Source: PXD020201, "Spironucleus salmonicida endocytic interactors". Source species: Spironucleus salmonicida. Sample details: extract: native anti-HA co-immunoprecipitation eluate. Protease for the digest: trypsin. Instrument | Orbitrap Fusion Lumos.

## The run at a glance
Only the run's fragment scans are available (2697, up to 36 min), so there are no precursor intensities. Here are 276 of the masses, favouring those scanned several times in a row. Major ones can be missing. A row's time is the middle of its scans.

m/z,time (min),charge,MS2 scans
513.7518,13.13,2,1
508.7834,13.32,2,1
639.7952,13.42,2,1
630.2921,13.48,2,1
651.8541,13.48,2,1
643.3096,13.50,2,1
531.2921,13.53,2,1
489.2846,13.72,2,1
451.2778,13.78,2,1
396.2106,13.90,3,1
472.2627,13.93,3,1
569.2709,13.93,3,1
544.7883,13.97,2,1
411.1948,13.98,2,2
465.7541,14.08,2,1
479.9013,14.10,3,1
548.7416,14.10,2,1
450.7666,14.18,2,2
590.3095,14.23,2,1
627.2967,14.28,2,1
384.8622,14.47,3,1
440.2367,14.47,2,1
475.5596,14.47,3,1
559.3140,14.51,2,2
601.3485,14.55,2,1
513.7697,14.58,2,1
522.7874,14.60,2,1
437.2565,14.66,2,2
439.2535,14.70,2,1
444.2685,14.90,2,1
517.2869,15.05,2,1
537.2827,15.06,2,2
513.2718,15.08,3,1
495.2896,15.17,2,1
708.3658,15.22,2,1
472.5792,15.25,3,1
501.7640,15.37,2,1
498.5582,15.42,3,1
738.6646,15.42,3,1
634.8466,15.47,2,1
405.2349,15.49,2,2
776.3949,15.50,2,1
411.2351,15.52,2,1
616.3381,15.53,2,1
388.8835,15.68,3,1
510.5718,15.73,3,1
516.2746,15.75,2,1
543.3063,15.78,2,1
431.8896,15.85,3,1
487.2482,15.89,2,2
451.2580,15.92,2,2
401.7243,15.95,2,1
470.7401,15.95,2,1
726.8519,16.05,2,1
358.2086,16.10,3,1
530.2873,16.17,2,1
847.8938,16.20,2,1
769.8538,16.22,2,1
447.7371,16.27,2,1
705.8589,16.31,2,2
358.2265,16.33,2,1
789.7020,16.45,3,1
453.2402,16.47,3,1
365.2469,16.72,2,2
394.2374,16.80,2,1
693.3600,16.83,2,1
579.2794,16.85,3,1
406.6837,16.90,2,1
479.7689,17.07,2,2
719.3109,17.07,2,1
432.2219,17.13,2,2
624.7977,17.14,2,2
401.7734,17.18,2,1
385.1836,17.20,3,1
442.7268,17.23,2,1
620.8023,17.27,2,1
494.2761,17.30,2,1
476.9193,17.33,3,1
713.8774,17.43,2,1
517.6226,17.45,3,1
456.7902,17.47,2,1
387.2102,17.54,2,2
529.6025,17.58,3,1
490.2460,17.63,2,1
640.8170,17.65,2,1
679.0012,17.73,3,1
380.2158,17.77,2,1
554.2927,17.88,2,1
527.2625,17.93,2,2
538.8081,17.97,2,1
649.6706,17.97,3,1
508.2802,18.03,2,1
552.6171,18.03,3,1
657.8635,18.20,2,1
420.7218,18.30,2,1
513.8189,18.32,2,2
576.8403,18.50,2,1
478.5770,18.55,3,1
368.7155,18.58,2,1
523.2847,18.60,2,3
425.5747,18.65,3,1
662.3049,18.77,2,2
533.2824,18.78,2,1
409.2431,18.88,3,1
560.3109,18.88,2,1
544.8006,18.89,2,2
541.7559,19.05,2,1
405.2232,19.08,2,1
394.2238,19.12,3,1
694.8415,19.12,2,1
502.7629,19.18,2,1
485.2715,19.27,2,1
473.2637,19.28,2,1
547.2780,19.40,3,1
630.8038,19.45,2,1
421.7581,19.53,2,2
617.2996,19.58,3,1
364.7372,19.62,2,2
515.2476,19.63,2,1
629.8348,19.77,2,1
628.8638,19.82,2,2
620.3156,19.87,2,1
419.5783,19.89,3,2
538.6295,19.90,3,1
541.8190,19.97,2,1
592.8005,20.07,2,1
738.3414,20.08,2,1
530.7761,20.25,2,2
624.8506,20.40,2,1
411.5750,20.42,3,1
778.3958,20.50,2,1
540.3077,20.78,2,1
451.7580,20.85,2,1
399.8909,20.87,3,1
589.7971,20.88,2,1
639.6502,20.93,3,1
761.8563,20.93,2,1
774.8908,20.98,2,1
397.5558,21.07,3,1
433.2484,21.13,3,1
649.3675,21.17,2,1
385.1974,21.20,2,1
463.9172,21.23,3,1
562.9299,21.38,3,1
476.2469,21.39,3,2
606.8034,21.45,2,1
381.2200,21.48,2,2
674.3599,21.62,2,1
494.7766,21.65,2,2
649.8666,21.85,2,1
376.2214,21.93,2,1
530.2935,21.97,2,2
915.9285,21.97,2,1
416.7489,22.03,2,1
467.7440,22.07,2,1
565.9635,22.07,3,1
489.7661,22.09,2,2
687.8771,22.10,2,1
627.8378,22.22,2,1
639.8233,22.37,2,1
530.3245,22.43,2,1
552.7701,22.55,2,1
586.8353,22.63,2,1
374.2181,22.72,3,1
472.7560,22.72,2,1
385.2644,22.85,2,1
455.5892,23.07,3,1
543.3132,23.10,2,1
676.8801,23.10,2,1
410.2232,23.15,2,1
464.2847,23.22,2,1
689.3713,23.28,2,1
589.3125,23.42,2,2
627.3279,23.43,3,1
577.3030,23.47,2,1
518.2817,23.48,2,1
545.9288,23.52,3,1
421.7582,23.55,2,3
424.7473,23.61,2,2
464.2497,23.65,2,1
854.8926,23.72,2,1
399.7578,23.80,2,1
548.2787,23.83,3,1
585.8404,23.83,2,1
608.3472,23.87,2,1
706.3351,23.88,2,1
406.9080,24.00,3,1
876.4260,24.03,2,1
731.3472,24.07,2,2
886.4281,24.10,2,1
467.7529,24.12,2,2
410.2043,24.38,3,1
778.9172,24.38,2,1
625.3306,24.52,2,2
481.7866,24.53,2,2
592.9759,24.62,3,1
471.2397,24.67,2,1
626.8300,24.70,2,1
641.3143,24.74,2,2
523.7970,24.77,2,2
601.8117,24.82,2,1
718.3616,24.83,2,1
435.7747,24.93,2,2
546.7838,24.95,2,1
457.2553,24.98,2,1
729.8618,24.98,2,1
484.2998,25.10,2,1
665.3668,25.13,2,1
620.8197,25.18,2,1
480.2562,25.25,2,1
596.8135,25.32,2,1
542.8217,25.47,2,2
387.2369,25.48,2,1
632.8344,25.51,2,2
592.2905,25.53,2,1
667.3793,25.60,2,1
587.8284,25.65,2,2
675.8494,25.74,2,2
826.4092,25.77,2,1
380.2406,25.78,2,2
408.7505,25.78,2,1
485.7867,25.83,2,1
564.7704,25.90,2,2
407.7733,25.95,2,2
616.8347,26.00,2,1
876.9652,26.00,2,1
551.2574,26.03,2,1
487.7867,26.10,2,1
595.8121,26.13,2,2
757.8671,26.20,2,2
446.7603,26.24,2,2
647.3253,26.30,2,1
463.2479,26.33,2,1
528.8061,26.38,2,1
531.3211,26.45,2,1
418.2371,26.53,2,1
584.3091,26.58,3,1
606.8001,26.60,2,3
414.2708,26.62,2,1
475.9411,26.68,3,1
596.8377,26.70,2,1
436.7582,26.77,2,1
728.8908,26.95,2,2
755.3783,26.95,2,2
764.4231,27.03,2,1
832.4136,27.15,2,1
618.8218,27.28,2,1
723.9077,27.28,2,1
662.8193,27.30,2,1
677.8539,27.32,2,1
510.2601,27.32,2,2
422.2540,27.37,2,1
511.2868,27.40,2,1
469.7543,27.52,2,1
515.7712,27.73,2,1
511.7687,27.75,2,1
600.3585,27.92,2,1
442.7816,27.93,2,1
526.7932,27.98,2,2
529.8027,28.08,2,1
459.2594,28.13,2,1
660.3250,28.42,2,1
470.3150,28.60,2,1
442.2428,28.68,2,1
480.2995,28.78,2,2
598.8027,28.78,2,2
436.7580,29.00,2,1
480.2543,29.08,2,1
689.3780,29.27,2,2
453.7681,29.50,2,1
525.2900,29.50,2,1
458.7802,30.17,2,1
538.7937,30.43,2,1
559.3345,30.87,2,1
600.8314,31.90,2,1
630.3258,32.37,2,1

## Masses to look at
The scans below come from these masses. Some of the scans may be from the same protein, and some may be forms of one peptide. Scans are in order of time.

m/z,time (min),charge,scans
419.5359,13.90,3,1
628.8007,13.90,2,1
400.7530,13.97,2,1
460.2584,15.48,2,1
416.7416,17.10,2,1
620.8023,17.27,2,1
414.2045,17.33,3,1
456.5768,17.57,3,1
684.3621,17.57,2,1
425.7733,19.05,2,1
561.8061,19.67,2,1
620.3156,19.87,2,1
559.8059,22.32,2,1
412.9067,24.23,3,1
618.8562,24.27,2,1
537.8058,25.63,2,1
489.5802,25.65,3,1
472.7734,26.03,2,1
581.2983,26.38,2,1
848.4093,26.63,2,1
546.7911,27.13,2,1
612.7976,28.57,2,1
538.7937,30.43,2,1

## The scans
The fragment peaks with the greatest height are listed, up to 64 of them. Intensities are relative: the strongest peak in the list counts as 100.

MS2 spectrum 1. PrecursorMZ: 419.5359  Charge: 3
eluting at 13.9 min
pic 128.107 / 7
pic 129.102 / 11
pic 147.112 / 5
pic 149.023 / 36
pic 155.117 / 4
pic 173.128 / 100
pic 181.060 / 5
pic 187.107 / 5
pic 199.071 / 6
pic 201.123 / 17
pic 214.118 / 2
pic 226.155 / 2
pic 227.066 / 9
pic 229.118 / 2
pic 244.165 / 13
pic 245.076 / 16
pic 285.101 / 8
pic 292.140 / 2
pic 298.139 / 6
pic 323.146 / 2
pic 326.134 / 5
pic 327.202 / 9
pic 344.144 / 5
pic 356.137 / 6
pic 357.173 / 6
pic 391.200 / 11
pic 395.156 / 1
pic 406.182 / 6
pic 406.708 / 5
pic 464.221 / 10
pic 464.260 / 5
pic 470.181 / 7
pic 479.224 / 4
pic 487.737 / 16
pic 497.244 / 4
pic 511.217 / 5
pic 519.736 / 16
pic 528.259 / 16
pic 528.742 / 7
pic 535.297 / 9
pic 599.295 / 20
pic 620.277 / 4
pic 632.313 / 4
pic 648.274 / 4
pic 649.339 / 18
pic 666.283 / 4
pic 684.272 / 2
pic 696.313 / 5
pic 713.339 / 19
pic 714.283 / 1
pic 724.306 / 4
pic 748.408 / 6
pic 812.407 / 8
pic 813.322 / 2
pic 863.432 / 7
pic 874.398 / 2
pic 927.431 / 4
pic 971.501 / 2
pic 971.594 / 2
Peptide call: TVEDVNAHM(+15.99)PK
Est. probability: 0.99
Ions assigned:
mz,ion
173.128,a2
599.295,y5
713.339,y6
649.339,y6-64
201.123,b2
528.259,y4
245.076,internal ED
519.736,y9-18^2+
244.165,y2
129.102,y1-18
391.200,y3
464.221,y8^2+
227.066,internal ED-18
327.202,y3-64
535.297,y5-64
285.101,internal HM(+15.99)
812.407,y7
470.181,internal NAHM(+15.99)
528.742,y9^2+
863.432,y8-64
356.137,internal AHM(+15.99)
748.408,y7-64
357.173,y6^2+
326.134,internal VED-18
344.144,internal VED
696.313,y6-17
464.260,y4-64
147.112,y1
406.708,y7^2+
927.431,y8
323.146,internal NAH
214.118,internal VN
229.118,internal VE
226.155,y2-18

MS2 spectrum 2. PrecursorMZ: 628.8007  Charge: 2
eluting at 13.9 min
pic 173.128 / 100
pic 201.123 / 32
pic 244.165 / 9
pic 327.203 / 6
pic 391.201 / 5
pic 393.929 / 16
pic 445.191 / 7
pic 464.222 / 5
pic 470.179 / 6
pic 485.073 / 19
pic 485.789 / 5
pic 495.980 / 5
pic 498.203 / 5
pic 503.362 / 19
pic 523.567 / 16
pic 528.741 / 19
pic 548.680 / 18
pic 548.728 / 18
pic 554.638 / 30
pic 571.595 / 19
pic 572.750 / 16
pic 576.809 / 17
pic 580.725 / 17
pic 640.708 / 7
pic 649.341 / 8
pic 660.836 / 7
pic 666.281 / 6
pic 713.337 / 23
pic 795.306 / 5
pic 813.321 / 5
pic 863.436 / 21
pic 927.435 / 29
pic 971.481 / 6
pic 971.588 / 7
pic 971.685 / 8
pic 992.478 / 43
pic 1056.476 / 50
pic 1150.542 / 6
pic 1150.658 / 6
The same neutral mass as scan 1, in a different charge state and at about the same time. The peaks in common include scan 1's b2, y2, y3, y6, y8, y8^2+ and y9^2+.
Peptide call: TVEDVNAHM(+15.99)PK
Est. probability: 0.99
Ions assigned:
mz,ion
173.128,a2
1056.476,y9
992.478,y9-64
201.123,b2
927.435,y8
713.337,y6
863.436,y8-64
528.741,y9^2+
244.165,y2
649.341,y6-64
445.191,b4
470.179,internal NAHM(+15.99)
327.203,y3-64
391.201,y3
464.222,y8^2+

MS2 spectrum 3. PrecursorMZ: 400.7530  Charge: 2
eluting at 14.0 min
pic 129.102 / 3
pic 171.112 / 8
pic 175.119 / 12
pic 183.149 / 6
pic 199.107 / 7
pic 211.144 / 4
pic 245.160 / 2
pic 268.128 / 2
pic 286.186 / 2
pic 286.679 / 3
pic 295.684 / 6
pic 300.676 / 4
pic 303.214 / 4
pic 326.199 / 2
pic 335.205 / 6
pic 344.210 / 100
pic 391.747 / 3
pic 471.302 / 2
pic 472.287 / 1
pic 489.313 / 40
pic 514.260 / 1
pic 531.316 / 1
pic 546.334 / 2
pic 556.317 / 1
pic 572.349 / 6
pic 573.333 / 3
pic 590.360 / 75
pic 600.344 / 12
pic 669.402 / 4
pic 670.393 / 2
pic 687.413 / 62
Peptide call: IPTSVKR
Est. probability: 0.90
Ions assigned:
mz,ion
344.210,y6^2+
590.360,y5
687.413,y6
489.313,y4
175.119,y1
171.112,internal PT-28
199.107,internal PT
335.205,y6-18^2+
572.349,y5-18
295.684,y5^2+
183.149,a2
669.402,y6-18
211.144,b2
303.214,y2
286.679,y5-18^2+
573.333,y5-17
391.747,prec-18^2+
286.186,y2-17
670.393,y6-17
245.160,y4^2+
471.302,y4-18
472.287,y4-17

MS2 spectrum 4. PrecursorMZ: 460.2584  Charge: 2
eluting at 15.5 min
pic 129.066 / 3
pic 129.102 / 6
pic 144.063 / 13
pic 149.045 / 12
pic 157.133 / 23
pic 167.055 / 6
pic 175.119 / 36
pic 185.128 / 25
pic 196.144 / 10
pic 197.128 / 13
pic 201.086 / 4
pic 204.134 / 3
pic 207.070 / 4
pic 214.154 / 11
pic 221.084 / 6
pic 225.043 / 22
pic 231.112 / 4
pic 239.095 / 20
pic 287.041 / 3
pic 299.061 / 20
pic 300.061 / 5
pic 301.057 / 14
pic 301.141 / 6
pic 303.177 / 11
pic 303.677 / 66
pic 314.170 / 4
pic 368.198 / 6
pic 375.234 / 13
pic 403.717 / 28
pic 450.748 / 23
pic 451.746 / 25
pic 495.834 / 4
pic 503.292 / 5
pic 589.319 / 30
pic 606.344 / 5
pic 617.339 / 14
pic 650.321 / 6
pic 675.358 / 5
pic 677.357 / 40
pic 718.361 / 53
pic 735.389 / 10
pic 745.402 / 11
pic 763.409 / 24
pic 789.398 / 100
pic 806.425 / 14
Peptide call: IAEFRQR
Est. probability: 0.98
Ions assigned:
mz,ion
789.398,y6-17
303.677,y4^2+
718.361,y5-17
175.119,y1
589.319,y4-17
403.717,y6^2+
451.746,prec-17^2+
185.128,b2
157.133,a2
617.339,b5
806.425,y6
303.177,y2
745.402,b6
735.389,y5
368.198,y5^2+
606.344,y4
314.170,b3
201.086,internal AE

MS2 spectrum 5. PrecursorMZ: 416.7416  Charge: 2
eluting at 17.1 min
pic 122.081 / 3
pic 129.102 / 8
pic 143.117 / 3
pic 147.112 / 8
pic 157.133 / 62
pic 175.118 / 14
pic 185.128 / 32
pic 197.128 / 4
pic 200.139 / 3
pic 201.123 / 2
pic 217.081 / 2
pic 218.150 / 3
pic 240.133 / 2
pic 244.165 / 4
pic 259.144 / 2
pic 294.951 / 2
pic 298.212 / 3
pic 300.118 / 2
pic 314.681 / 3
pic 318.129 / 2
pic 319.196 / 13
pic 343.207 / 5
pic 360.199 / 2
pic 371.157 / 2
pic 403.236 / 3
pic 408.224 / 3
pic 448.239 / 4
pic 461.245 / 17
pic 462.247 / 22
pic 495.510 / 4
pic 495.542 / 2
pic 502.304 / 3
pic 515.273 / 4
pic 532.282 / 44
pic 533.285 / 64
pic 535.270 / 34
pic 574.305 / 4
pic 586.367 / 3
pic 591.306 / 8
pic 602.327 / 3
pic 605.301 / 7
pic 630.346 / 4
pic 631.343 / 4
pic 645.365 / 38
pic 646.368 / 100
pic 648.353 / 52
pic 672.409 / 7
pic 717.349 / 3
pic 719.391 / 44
Peptide call: IAISETAK
Est. probability: 0.99
Ions assigned:
mz,ion
157.133,a2
648.353,y6
719.391,y7
535.270,y5
185.128,b2
319.196,y3
129.102,y1-18
147.112,y1
448.239,y4
630.346,y6-18
408.224,prec-17^2+
218.150,y2
200.139,y2-18
298.212,b3
300.118,internal SET-18
360.199,y7^2+
318.129,internal SET
201.123,y2-17

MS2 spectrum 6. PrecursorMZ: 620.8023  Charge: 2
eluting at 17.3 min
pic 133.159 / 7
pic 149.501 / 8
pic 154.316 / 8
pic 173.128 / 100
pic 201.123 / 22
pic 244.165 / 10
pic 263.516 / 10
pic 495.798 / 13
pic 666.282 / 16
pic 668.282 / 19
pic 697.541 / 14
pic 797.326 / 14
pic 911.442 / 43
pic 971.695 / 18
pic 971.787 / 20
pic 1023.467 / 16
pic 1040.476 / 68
Compared with scan 1, this peptide measures about 16.00 Da lighter. The peaks in common include scan 1's b2 and y2. Moved by the same mass: scan 1's y8 to 911.442.
Peptide call: TVEDVNAHMPK
Est. probability: 0.90
Ions assigned:
mz,ion
173.128,a2
1040.476,y9
911.442,y8
201.123,b2
1023.467,y9-17
244.165,y2

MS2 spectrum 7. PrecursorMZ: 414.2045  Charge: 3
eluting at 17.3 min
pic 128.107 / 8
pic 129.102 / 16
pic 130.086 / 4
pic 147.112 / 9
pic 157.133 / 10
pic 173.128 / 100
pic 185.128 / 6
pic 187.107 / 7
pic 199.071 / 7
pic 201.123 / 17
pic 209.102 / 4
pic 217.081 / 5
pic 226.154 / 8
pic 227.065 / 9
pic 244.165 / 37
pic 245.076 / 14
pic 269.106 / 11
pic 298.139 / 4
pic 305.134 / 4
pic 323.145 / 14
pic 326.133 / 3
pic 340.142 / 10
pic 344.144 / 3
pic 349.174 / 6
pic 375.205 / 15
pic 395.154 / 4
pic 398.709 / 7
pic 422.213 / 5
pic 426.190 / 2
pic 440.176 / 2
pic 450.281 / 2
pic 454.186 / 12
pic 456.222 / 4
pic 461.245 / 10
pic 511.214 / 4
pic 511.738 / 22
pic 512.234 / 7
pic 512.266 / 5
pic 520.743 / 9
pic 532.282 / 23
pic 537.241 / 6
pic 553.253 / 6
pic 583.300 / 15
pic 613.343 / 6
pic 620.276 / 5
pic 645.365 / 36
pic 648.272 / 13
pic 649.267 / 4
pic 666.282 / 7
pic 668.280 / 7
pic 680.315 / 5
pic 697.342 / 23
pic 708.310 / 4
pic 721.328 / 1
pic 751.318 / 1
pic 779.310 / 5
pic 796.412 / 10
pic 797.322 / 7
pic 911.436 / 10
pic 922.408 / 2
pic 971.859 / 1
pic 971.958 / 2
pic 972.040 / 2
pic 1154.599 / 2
Same neutral mass as scan 6, at another charge and at about the same time. Shared peaks include that scan's b2, y2 and y8.
Peptide call: TVEDVNAHMPK
Est. probability: 0.99
Ions assigned:
mz,ion
173.128,a2
244.165,y2
697.342,y6
511.738,y9-18^2+
201.123,b2
129.102,y1-18
375.205,y3
583.300,y5
245.076,internal ED
323.145,internal NAH
454.186,internal NAHM
269.106,internal HM
796.412,y7
911.436,y8
340.142,internal AHM
227.065,internal ED-18
520.743,y9^2+
147.112,y1
226.154,y2-18
398.709,y7^2+
512.234,y9-17^2+
349.174,y6^2+
422.213,internal VNAH
512.266,y4
217.081,internal ED-28
680.315,y6-17
456.222,y8^2+
209.102,internal AH
130.086,y1-17
344.144,internal VED
326.133,internal VED-18

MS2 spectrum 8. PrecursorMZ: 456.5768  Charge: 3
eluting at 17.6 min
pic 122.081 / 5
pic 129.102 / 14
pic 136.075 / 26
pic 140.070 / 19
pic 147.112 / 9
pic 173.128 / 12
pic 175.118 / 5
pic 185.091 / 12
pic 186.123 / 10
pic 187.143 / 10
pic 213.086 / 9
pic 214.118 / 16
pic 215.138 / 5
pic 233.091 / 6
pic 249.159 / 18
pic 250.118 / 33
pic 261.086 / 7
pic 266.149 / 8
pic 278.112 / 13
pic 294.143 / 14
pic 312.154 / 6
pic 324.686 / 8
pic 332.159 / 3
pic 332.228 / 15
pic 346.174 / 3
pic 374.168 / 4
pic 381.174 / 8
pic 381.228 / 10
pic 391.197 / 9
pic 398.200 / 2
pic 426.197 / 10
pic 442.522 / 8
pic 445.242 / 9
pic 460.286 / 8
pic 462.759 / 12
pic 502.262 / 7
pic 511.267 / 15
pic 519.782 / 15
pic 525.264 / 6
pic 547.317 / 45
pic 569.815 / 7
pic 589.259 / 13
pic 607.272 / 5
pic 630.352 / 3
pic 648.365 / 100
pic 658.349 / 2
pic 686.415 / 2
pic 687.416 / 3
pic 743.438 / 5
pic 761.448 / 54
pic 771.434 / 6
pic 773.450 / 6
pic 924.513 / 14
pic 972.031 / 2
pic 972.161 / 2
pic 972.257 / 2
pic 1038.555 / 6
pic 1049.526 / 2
Peptide call: ETVNYLTSQGKK
Est. probability: 0.99
Ions assigned:
mz,ion
648.365,y6
761.448,y7
547.317,y5
250.118,internal NY-28
136.075,imm. Y
214.118,internal VN
332.228,y3
511.267,y9-17^2+
519.782,y9^2+
129.102,y1-18
924.513,y8
278.112,internal NY
589.259,b5-18
462.759,y8^2+
426.197,b4-18
187.143,internal LT-28
186.123,internal GK
381.228,y7^2+
391.197,internal NYL
147.112,y1
213.086,b2-18
460.286,y4
324.686,y6^2+
312.154,b3-18
1038.555,y9
743.438,y7-18
215.138,internal LT
607.272,b5
374.168,internal TSQG
630.352,y6-18

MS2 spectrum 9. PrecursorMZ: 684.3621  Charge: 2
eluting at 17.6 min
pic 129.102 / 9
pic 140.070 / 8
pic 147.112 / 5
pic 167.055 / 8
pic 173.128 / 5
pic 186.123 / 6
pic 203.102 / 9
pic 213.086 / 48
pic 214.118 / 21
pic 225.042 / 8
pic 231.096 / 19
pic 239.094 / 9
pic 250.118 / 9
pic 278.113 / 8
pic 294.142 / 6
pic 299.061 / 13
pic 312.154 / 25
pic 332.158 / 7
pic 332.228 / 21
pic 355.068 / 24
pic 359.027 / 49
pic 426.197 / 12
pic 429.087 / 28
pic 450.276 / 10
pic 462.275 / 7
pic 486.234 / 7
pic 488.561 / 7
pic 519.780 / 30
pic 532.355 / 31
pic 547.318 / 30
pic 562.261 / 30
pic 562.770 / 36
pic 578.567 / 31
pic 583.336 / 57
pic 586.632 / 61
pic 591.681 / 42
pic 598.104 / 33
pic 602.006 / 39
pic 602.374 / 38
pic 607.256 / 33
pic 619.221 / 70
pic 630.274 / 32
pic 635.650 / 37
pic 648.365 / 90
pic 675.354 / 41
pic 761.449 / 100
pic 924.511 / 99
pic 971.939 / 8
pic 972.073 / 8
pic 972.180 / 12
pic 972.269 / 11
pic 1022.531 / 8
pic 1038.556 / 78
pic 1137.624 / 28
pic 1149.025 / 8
Same neutral mass as scan 8, in a different charge state and at about the same time. The peaks in common include scan 8's y1, y3, y5, y6, y7, y8, y9 and y9^2+.
Peptide call: ETVNYLTSQGKK
Est. probability: 0.99
Ions assigned:
mz,ion
761.449,y7
924.511,y8
648.365,y6
1038.556,y9
213.086,b2-18
675.354,prec-18^2+
519.780,y9^2+
547.318,y5
1137.624,y10
312.154,b3-18
214.118,internal VN
332.228,y3
231.096,b2
426.197,b4-18
129.102,y1-18
250.118,internal NY-28
203.102,a2
278.113,internal NY
186.123,internal GK
147.112,y1

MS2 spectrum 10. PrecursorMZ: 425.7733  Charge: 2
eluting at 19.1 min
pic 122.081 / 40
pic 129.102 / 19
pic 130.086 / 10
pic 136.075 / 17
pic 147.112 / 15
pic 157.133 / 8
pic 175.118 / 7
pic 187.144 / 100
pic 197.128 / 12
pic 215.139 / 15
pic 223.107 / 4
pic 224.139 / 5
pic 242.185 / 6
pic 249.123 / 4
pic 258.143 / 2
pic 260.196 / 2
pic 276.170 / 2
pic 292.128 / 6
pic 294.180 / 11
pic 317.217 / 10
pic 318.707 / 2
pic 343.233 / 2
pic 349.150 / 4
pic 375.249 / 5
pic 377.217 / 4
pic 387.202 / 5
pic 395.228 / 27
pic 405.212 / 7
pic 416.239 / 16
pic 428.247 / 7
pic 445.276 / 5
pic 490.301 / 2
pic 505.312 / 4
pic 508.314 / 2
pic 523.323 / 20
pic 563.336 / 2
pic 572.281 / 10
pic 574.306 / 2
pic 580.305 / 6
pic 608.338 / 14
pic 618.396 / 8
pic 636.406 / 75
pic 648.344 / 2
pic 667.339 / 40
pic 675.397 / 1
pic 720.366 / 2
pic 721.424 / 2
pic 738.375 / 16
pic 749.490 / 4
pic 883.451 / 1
Peptide call: TIIKTFK
Est. probability: 0.98
Ions assigned:
mz,ion
187.144,a2
636.406,y5
395.228,y3
523.323,y4
129.102,y1-18
215.139,b2
147.112,y1
197.128,b2-18
294.180,y2
130.086,y1-17
618.396,y5-18
242.185,internal IK
375.249,y6^2+
505.312,y4-18
249.123,internal TF
749.490,y6
377.217,y3-18
490.301,internal IKTF
318.707,y5^2+
276.170,y2-18
343.233,internal IKT

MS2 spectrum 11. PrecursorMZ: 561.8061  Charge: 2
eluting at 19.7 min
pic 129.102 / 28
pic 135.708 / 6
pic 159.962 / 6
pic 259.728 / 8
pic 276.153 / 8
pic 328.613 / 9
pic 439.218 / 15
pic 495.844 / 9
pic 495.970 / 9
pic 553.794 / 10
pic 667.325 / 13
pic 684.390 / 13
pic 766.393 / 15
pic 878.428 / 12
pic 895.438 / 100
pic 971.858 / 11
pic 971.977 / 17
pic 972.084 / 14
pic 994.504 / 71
Peptide call: KVEVLDYEK
Est. probability: 0.99
Ions assigned:
mz,ion
895.438,y7
994.504,y8
129.102,y1-18
439.218,y3
766.393,y6
684.390,b6
667.325,y5
276.153,y2

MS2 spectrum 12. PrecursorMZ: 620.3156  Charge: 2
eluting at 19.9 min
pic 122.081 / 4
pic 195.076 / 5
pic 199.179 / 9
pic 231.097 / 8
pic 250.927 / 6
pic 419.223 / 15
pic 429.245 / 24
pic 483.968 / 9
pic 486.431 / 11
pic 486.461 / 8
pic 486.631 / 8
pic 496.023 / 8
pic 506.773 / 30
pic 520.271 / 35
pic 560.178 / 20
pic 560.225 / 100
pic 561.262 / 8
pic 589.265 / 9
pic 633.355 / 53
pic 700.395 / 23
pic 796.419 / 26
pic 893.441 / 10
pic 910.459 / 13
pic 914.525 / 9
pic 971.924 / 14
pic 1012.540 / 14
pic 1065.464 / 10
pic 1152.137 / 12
Against scan 8, this peptide measures about 128.09 Da lighter. Shifted by that mass: scan 8's y5 to 419.223 (y4 here), y6 to 520.271 (y5 here), y7 to 633.355 (y6 here), y8 to 796.419 (y7 here), y9 to 910.459 (y8 here).
Peptide call: ETVNYLTSQGK
Est. probability: 0.99
Ions assigned:
mz,ion
633.355,y6
520.271,y5
796.419,y7
419.223,y4
910.459,y8
893.441,y8-17
589.265,b5-18
231.097,b2

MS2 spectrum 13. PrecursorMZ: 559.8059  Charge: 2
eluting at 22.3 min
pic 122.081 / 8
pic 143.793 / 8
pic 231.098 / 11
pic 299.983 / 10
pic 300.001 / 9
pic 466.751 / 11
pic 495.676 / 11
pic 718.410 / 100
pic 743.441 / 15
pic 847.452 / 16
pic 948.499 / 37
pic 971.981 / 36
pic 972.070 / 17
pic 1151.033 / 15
Peptide call: GLTESSINLGK
Est. probability: 0.90
Ions assigned:
mz,ion
718.410,y7
948.499,y9
847.452,y8
231.098,internal TE

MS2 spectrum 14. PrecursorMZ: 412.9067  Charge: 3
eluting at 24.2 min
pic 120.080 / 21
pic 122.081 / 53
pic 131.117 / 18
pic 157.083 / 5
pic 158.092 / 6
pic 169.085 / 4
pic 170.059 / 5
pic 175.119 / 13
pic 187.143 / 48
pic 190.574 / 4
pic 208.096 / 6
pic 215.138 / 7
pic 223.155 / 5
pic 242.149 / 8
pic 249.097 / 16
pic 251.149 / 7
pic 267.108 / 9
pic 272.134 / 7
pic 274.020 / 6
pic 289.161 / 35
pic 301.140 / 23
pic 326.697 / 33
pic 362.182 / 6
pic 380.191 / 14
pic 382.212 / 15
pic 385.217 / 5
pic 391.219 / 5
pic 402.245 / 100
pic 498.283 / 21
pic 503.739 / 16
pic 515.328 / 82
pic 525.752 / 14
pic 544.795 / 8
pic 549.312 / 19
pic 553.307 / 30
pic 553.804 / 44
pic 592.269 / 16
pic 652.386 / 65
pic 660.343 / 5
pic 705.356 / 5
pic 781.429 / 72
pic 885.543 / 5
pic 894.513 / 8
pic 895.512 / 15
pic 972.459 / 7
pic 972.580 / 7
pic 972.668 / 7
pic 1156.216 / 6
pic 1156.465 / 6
Peptide call: IQTIEHIIGGR
Est. probability: 0.99
Ions assigned:
mz,ion
402.245,y4
515.328,y5
781.429,y7
652.386,y6
187.143,internal TI-28
553.804,y10-17^2+
289.161,y3
326.697,y6^2+
553.307,y10-18^2+
498.283,y9^2+
249.097,internal EH-18
382.212,y7-18^2+
380.191,internal IEH
175.119,y1
267.108,internal EH
894.513,y8
242.149,b2
272.134,y3-17
251.149,internal HI
215.138,internal TI
362.182,internal IEH-18
158.092,y1-17
223.155,internal HI-28
705.356,b6-17
385.217,y4-17
391.219,y7^2+

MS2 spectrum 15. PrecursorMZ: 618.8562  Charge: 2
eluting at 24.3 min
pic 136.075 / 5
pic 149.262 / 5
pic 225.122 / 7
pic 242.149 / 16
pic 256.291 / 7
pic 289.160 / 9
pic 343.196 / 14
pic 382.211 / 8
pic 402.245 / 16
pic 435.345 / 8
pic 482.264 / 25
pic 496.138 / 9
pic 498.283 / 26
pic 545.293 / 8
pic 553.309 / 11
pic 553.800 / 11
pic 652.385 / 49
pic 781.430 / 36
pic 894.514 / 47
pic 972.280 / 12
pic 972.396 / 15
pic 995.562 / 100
Same neutral mass as scan 14, in a different charge state and at about the same time. Recurring here: that scan's b2, y3, y4, y6, y7, y8 and y9^2+.
Peptide call: IQTIEHIIGGR
Est. probability: 0.99
Ions assigned:
mz,ion
995.562,y9
652.385,y6
894.514,y8
781.430,y7
498.283,y9^2+
402.245,y4
242.149,b2
343.196,b3
553.800,y10-17^2+
553.309,y10-18^2+
289.160,y3
382.211,y7-18^2+
225.122,b2-17

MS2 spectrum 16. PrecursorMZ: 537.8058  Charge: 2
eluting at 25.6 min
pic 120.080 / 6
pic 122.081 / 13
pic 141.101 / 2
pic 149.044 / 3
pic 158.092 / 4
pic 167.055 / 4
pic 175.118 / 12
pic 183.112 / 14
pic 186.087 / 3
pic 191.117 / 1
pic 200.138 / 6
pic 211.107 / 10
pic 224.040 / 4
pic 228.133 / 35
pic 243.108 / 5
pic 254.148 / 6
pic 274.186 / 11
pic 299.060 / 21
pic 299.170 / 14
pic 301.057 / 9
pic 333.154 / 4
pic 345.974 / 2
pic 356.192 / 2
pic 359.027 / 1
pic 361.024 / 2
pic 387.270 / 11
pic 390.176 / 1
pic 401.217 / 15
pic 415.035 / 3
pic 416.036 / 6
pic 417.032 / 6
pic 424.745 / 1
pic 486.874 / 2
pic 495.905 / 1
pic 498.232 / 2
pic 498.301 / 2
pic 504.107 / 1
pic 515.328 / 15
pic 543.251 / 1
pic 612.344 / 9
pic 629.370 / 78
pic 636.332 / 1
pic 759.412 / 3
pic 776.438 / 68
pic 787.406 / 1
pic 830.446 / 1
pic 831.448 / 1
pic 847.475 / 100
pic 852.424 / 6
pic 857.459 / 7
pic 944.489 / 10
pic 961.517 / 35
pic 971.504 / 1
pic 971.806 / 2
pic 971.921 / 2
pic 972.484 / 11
Peptide call: LNAFNQIVR
Est. probability: 0.99
Ions assigned:
mz,ion
847.475,y7
629.370,y5
776.438,y6
961.517,y8
228.133,b2
515.328,y4
299.170,b3
175.118,y1
274.186,y2
387.270,y3
944.489,y8-17
211.107,b2-17
612.344,y5-17
200.138,a2
120.080,imm. F
243.108,internal NQ
158.092,y1-17
333.154,internal NAF
186.087,internal NA
759.412,y6-17
356.192,internal NQI
498.301,y4-17
543.251,b5-17
830.446,y7-17
390.176,internal FNQ

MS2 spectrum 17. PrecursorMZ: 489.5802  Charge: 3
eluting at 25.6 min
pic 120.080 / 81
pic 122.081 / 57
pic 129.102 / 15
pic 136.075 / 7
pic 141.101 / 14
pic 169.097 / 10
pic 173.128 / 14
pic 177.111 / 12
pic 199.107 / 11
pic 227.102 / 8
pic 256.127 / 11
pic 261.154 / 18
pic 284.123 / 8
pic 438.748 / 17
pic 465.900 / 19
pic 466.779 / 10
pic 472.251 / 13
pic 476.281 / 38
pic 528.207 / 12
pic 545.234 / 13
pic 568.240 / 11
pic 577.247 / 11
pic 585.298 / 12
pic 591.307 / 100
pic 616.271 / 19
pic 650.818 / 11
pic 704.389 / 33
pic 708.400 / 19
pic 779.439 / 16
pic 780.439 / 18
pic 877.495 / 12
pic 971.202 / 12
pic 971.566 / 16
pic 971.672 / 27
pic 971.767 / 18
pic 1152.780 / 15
Peptide call: APEGFNFLDSKNK
Est. probability: 0.99
Ions assigned:
mz,ion
591.307,y5
120.080,imm. F
476.281,y4
704.389,y6
616.271,b6
465.900,y12^3+
261.154,y2
129.102,y1-18
141.101,a2
545.234,internal PEGFN
585.298,y10^2+
199.107,internal PE-28
169.097,b2
227.102,internal PE
284.123,internal PEG

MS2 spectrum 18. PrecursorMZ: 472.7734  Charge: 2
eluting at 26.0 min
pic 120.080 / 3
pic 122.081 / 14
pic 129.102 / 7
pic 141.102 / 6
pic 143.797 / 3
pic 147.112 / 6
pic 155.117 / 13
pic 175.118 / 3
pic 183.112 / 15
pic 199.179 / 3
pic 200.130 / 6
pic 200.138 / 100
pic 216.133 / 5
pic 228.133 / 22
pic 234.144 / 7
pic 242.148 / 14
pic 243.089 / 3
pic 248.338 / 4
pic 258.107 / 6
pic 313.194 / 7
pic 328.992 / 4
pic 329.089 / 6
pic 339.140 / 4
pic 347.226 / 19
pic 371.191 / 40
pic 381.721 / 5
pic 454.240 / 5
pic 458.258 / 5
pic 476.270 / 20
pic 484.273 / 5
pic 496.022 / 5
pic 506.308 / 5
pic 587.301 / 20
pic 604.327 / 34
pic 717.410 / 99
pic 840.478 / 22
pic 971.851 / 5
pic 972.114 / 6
Peptide call: NIIQELSK
Est. probability: 0.99
Ions assigned:
mz,ion
200.138,a2
717.410,y6
371.191,internal IQE
604.327,y5
228.133,b2
476.270,y4
587.301,y5-17
347.226,y3
242.148,internal IQ
234.144,y2
129.102,y1-18
258.107,internal QE
147.112,y1
484.273,internal IIQE
458.258,y4-18
216.133,y2-18

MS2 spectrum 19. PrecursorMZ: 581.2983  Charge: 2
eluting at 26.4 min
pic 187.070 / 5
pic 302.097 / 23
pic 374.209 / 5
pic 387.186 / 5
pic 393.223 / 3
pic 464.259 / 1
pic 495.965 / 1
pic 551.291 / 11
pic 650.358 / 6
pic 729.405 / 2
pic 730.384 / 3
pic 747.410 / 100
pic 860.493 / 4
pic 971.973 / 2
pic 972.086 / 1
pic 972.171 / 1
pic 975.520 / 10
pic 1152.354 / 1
Peptide call: GEDLPVSAFAR
Est. probability: 0.99
Ions assigned:
mz,ion
747.410,y7
302.097,b3
551.291,y5
975.520,y9
650.358,y6
187.070,b2
374.209,y7^2+
860.493,y8
730.384,y7-17
393.223,y3
729.405,y7-18
464.259,y4

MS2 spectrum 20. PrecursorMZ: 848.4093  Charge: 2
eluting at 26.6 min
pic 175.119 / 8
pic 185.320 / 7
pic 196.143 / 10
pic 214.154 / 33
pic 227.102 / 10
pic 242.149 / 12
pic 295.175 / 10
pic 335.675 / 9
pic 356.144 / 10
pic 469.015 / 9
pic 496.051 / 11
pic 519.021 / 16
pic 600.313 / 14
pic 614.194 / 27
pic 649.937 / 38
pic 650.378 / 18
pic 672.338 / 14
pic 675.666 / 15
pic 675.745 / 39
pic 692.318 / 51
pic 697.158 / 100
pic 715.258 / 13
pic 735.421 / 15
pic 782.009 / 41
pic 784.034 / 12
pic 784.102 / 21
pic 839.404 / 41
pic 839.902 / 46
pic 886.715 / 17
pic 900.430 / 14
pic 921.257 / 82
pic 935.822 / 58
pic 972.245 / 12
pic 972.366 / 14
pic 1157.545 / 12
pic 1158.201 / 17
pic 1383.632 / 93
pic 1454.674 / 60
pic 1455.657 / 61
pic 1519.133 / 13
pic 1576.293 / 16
Peptide call: QIAPEEQNWYYVR
Est. probability: 0.99
Ions assigned:
mz,ion
1383.632,y10
1454.674,y11
692.318,y10^2+
839.902,prec-17^2+
839.404,prec-18^2+
214.154,a2
900.430,y6
600.313,y4
242.149,b2
1157.545,y8
356.144,internal PEE
295.175,b3-18
175.119,y1

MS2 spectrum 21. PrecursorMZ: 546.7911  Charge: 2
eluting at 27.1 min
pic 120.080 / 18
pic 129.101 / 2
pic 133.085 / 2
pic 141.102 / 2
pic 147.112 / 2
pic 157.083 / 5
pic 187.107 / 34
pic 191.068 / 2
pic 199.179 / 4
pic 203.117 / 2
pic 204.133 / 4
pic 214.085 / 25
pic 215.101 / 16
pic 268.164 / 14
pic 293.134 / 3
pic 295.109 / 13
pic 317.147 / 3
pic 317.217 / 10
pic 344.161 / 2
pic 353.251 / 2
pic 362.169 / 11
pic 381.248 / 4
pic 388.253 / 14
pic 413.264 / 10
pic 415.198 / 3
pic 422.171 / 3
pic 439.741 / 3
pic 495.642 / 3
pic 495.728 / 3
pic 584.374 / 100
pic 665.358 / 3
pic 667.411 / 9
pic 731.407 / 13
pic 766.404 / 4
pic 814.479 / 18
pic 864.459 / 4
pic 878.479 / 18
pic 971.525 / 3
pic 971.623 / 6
Peptide call: DVFM(+15.99)PVALGK
Est. probability: 0.99
Ions assigned:
mz,ion
584.374,y6
187.107,a2
878.479,y8
814.479,y8-64
120.080,imm. F
215.101,b2
388.253,y4
268.164,internal PVA
731.407,y7
295.109,internal FM(+15.99)
362.169,b3
317.217,y3
667.411,y7-64
204.133,y2
381.248,internal PVAL
439.741,y8^2+
415.198,internal M(+15.99)PVA
344.161,b3-18
147.112,y1
129.101,y1-18

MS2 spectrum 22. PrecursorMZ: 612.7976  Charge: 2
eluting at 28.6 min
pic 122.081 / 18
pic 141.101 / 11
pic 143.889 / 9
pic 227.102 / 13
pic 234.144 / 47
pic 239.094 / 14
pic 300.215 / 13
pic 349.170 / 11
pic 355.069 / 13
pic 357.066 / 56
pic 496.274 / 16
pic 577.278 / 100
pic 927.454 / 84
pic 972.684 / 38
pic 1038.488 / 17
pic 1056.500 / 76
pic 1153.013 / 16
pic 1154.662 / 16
Peptide call: APEGFNFLDSK
Est. probability: 0.99
Ions assigned:
mz,ion
577.278,y10^2+
927.454,y8
1056.500,y9
234.144,y2
1038.488,y9-18
227.102,internal PE
349.170,y3
141.101,a2

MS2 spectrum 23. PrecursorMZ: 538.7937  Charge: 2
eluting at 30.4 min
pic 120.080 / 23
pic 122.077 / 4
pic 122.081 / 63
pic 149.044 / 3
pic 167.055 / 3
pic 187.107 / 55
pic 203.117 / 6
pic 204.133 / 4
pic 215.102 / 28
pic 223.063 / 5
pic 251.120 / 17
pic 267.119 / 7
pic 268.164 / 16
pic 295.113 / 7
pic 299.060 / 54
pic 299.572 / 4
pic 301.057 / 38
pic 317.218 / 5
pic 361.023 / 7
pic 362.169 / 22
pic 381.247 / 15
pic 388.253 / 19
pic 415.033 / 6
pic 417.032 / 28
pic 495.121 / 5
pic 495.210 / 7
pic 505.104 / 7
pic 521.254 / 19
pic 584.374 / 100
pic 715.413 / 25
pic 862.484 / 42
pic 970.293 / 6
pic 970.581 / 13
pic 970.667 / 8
Compared with scan 21, this peptide measures about 15.99 Da lighter. Shared peaks include that scan's b2, b3, y2, y3, y4 and y6. Shifted by that mass: that scan's y7 to 715.413, y8 to 862.484.
Peptide call: DVFMPVALGK
Est. probability: 0.99
Ions assigned:
mz,ion
584.374,y6
187.107,a2
862.484,y8
215.102,b2
715.413,y7
120.080,imm. F
362.169,b3
388.253,y4
268.164,internal PVA
381.247,internal PVAL
317.218,y3
204.133,y2

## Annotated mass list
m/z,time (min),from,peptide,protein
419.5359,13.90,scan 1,TVEDVNAHM(+15.99)PK,Pyruvate-flavodoxin oxidoreductase 4 (K7R8N0)
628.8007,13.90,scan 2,TVEDVNAHM(+15.99)PK,Pyruvate-flavodoxin oxidoreductase 4 (K7R8N0)
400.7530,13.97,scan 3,IPTSVKR,Pyruvate-flavodoxin oxidoreductase 4 (K7R8N0)
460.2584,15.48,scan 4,IAEFRQR,Pyruvate-flavodoxin oxidoreductase 4 (K7R8N0)
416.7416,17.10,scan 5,IAISETAK,Aminoacyl-histidine dipeptidase (V6LIP5)
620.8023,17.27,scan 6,TVEDVNAHMPK,Pyruvate-flavodoxin oxidoreductase 4 (K7R8N0)
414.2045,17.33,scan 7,TVEDVNAHMPK,Pyruvate-flavodoxin oxidoreductase 4 (K7R8N0)
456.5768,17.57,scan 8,ETVNYLTSQGKK,Pyruvate-flavodoxin oxidoreductase 4 (K7R8N0)
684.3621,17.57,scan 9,ETVNYLTSQGKK,Pyruvate-flavodoxin oxidoreductase 4 (K7R8N0)
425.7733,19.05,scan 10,TIIKTFK,Pyruvate-flavodoxin oxidoreductase 4 (K7R8N0)
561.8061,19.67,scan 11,KVEVLDYEK,Pyruvate-flavodoxin oxidoreductase 4 (K7R8N0)
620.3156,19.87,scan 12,ETVNYLTSQGK,Pyruvate-flavodoxin oxidoreductase 4 (K7R8N0)
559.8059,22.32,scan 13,GLTESSINLGK,Aminoacyl-histidine dipeptidase (V6LIP5)
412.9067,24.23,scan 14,IQTIEHIIGGR,Pyruvate-flavodoxin oxidoreductase 4 (K7R8N0)
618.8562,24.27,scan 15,IQTIEHIIGGR,Pyruvate-flavodoxin oxidoreductase 4 (K7R8N0)
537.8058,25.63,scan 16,LNAFNQIVR,Pyruvate-flavodoxin oxidoreductase 4 (K7R8N0)
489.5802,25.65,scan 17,APEGFNFLDSKNK,Pyruvate-flavodoxin oxidoreductase 4 (K7R8N0)
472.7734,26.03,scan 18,NIIQELSK,Aminoacyl-histidine dipeptidase (V6LIP5)
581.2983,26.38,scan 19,GEDLPVSAFAR,Pyruvate-flavodoxin oxidoreductase 4 (K7R8N0)
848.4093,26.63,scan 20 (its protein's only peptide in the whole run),QIAPEEQNWYYVR,Ribosomal protein S19 (V6LKQ6) (rests on one peptide)
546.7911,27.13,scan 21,DVFM(+15.99)PVALGK,Pyruvate-flavodoxin oxidoreductase 4 (K7R8N0)
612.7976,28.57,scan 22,APEGFNFLDSK,Pyruvate-flavodoxin oxidoreductase 4 (K7R8N0)
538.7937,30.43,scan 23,DVFMPVALGK,Pyruvate-flavodoxin oxidoreductase 4 (K7R8N0)

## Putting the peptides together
- Scans 1, 2, 3, 4, 6, 7, 8, 9, 10, 11, 12, 14, 15, 16, 17, 19, 21, 22 and 23: 13 peptides of Pyruvate-flavodoxin oxidoreductase 4 (SS50377_12070, K7R8N0). These scans cover residues 45-53, 178-186, 196-202, 281-292, 313-319, 350-360, 518-528, 586-592, 654-674 and 730-742 of its 1186 residues.
- Scans 5, 13 and 18: 3 peptides of Aminoacyl-histidine dipeptidase (SS50377_15464, V6LIP5). These scans cover residues 346-356, 420-427 and 490-497 of its 497 residues.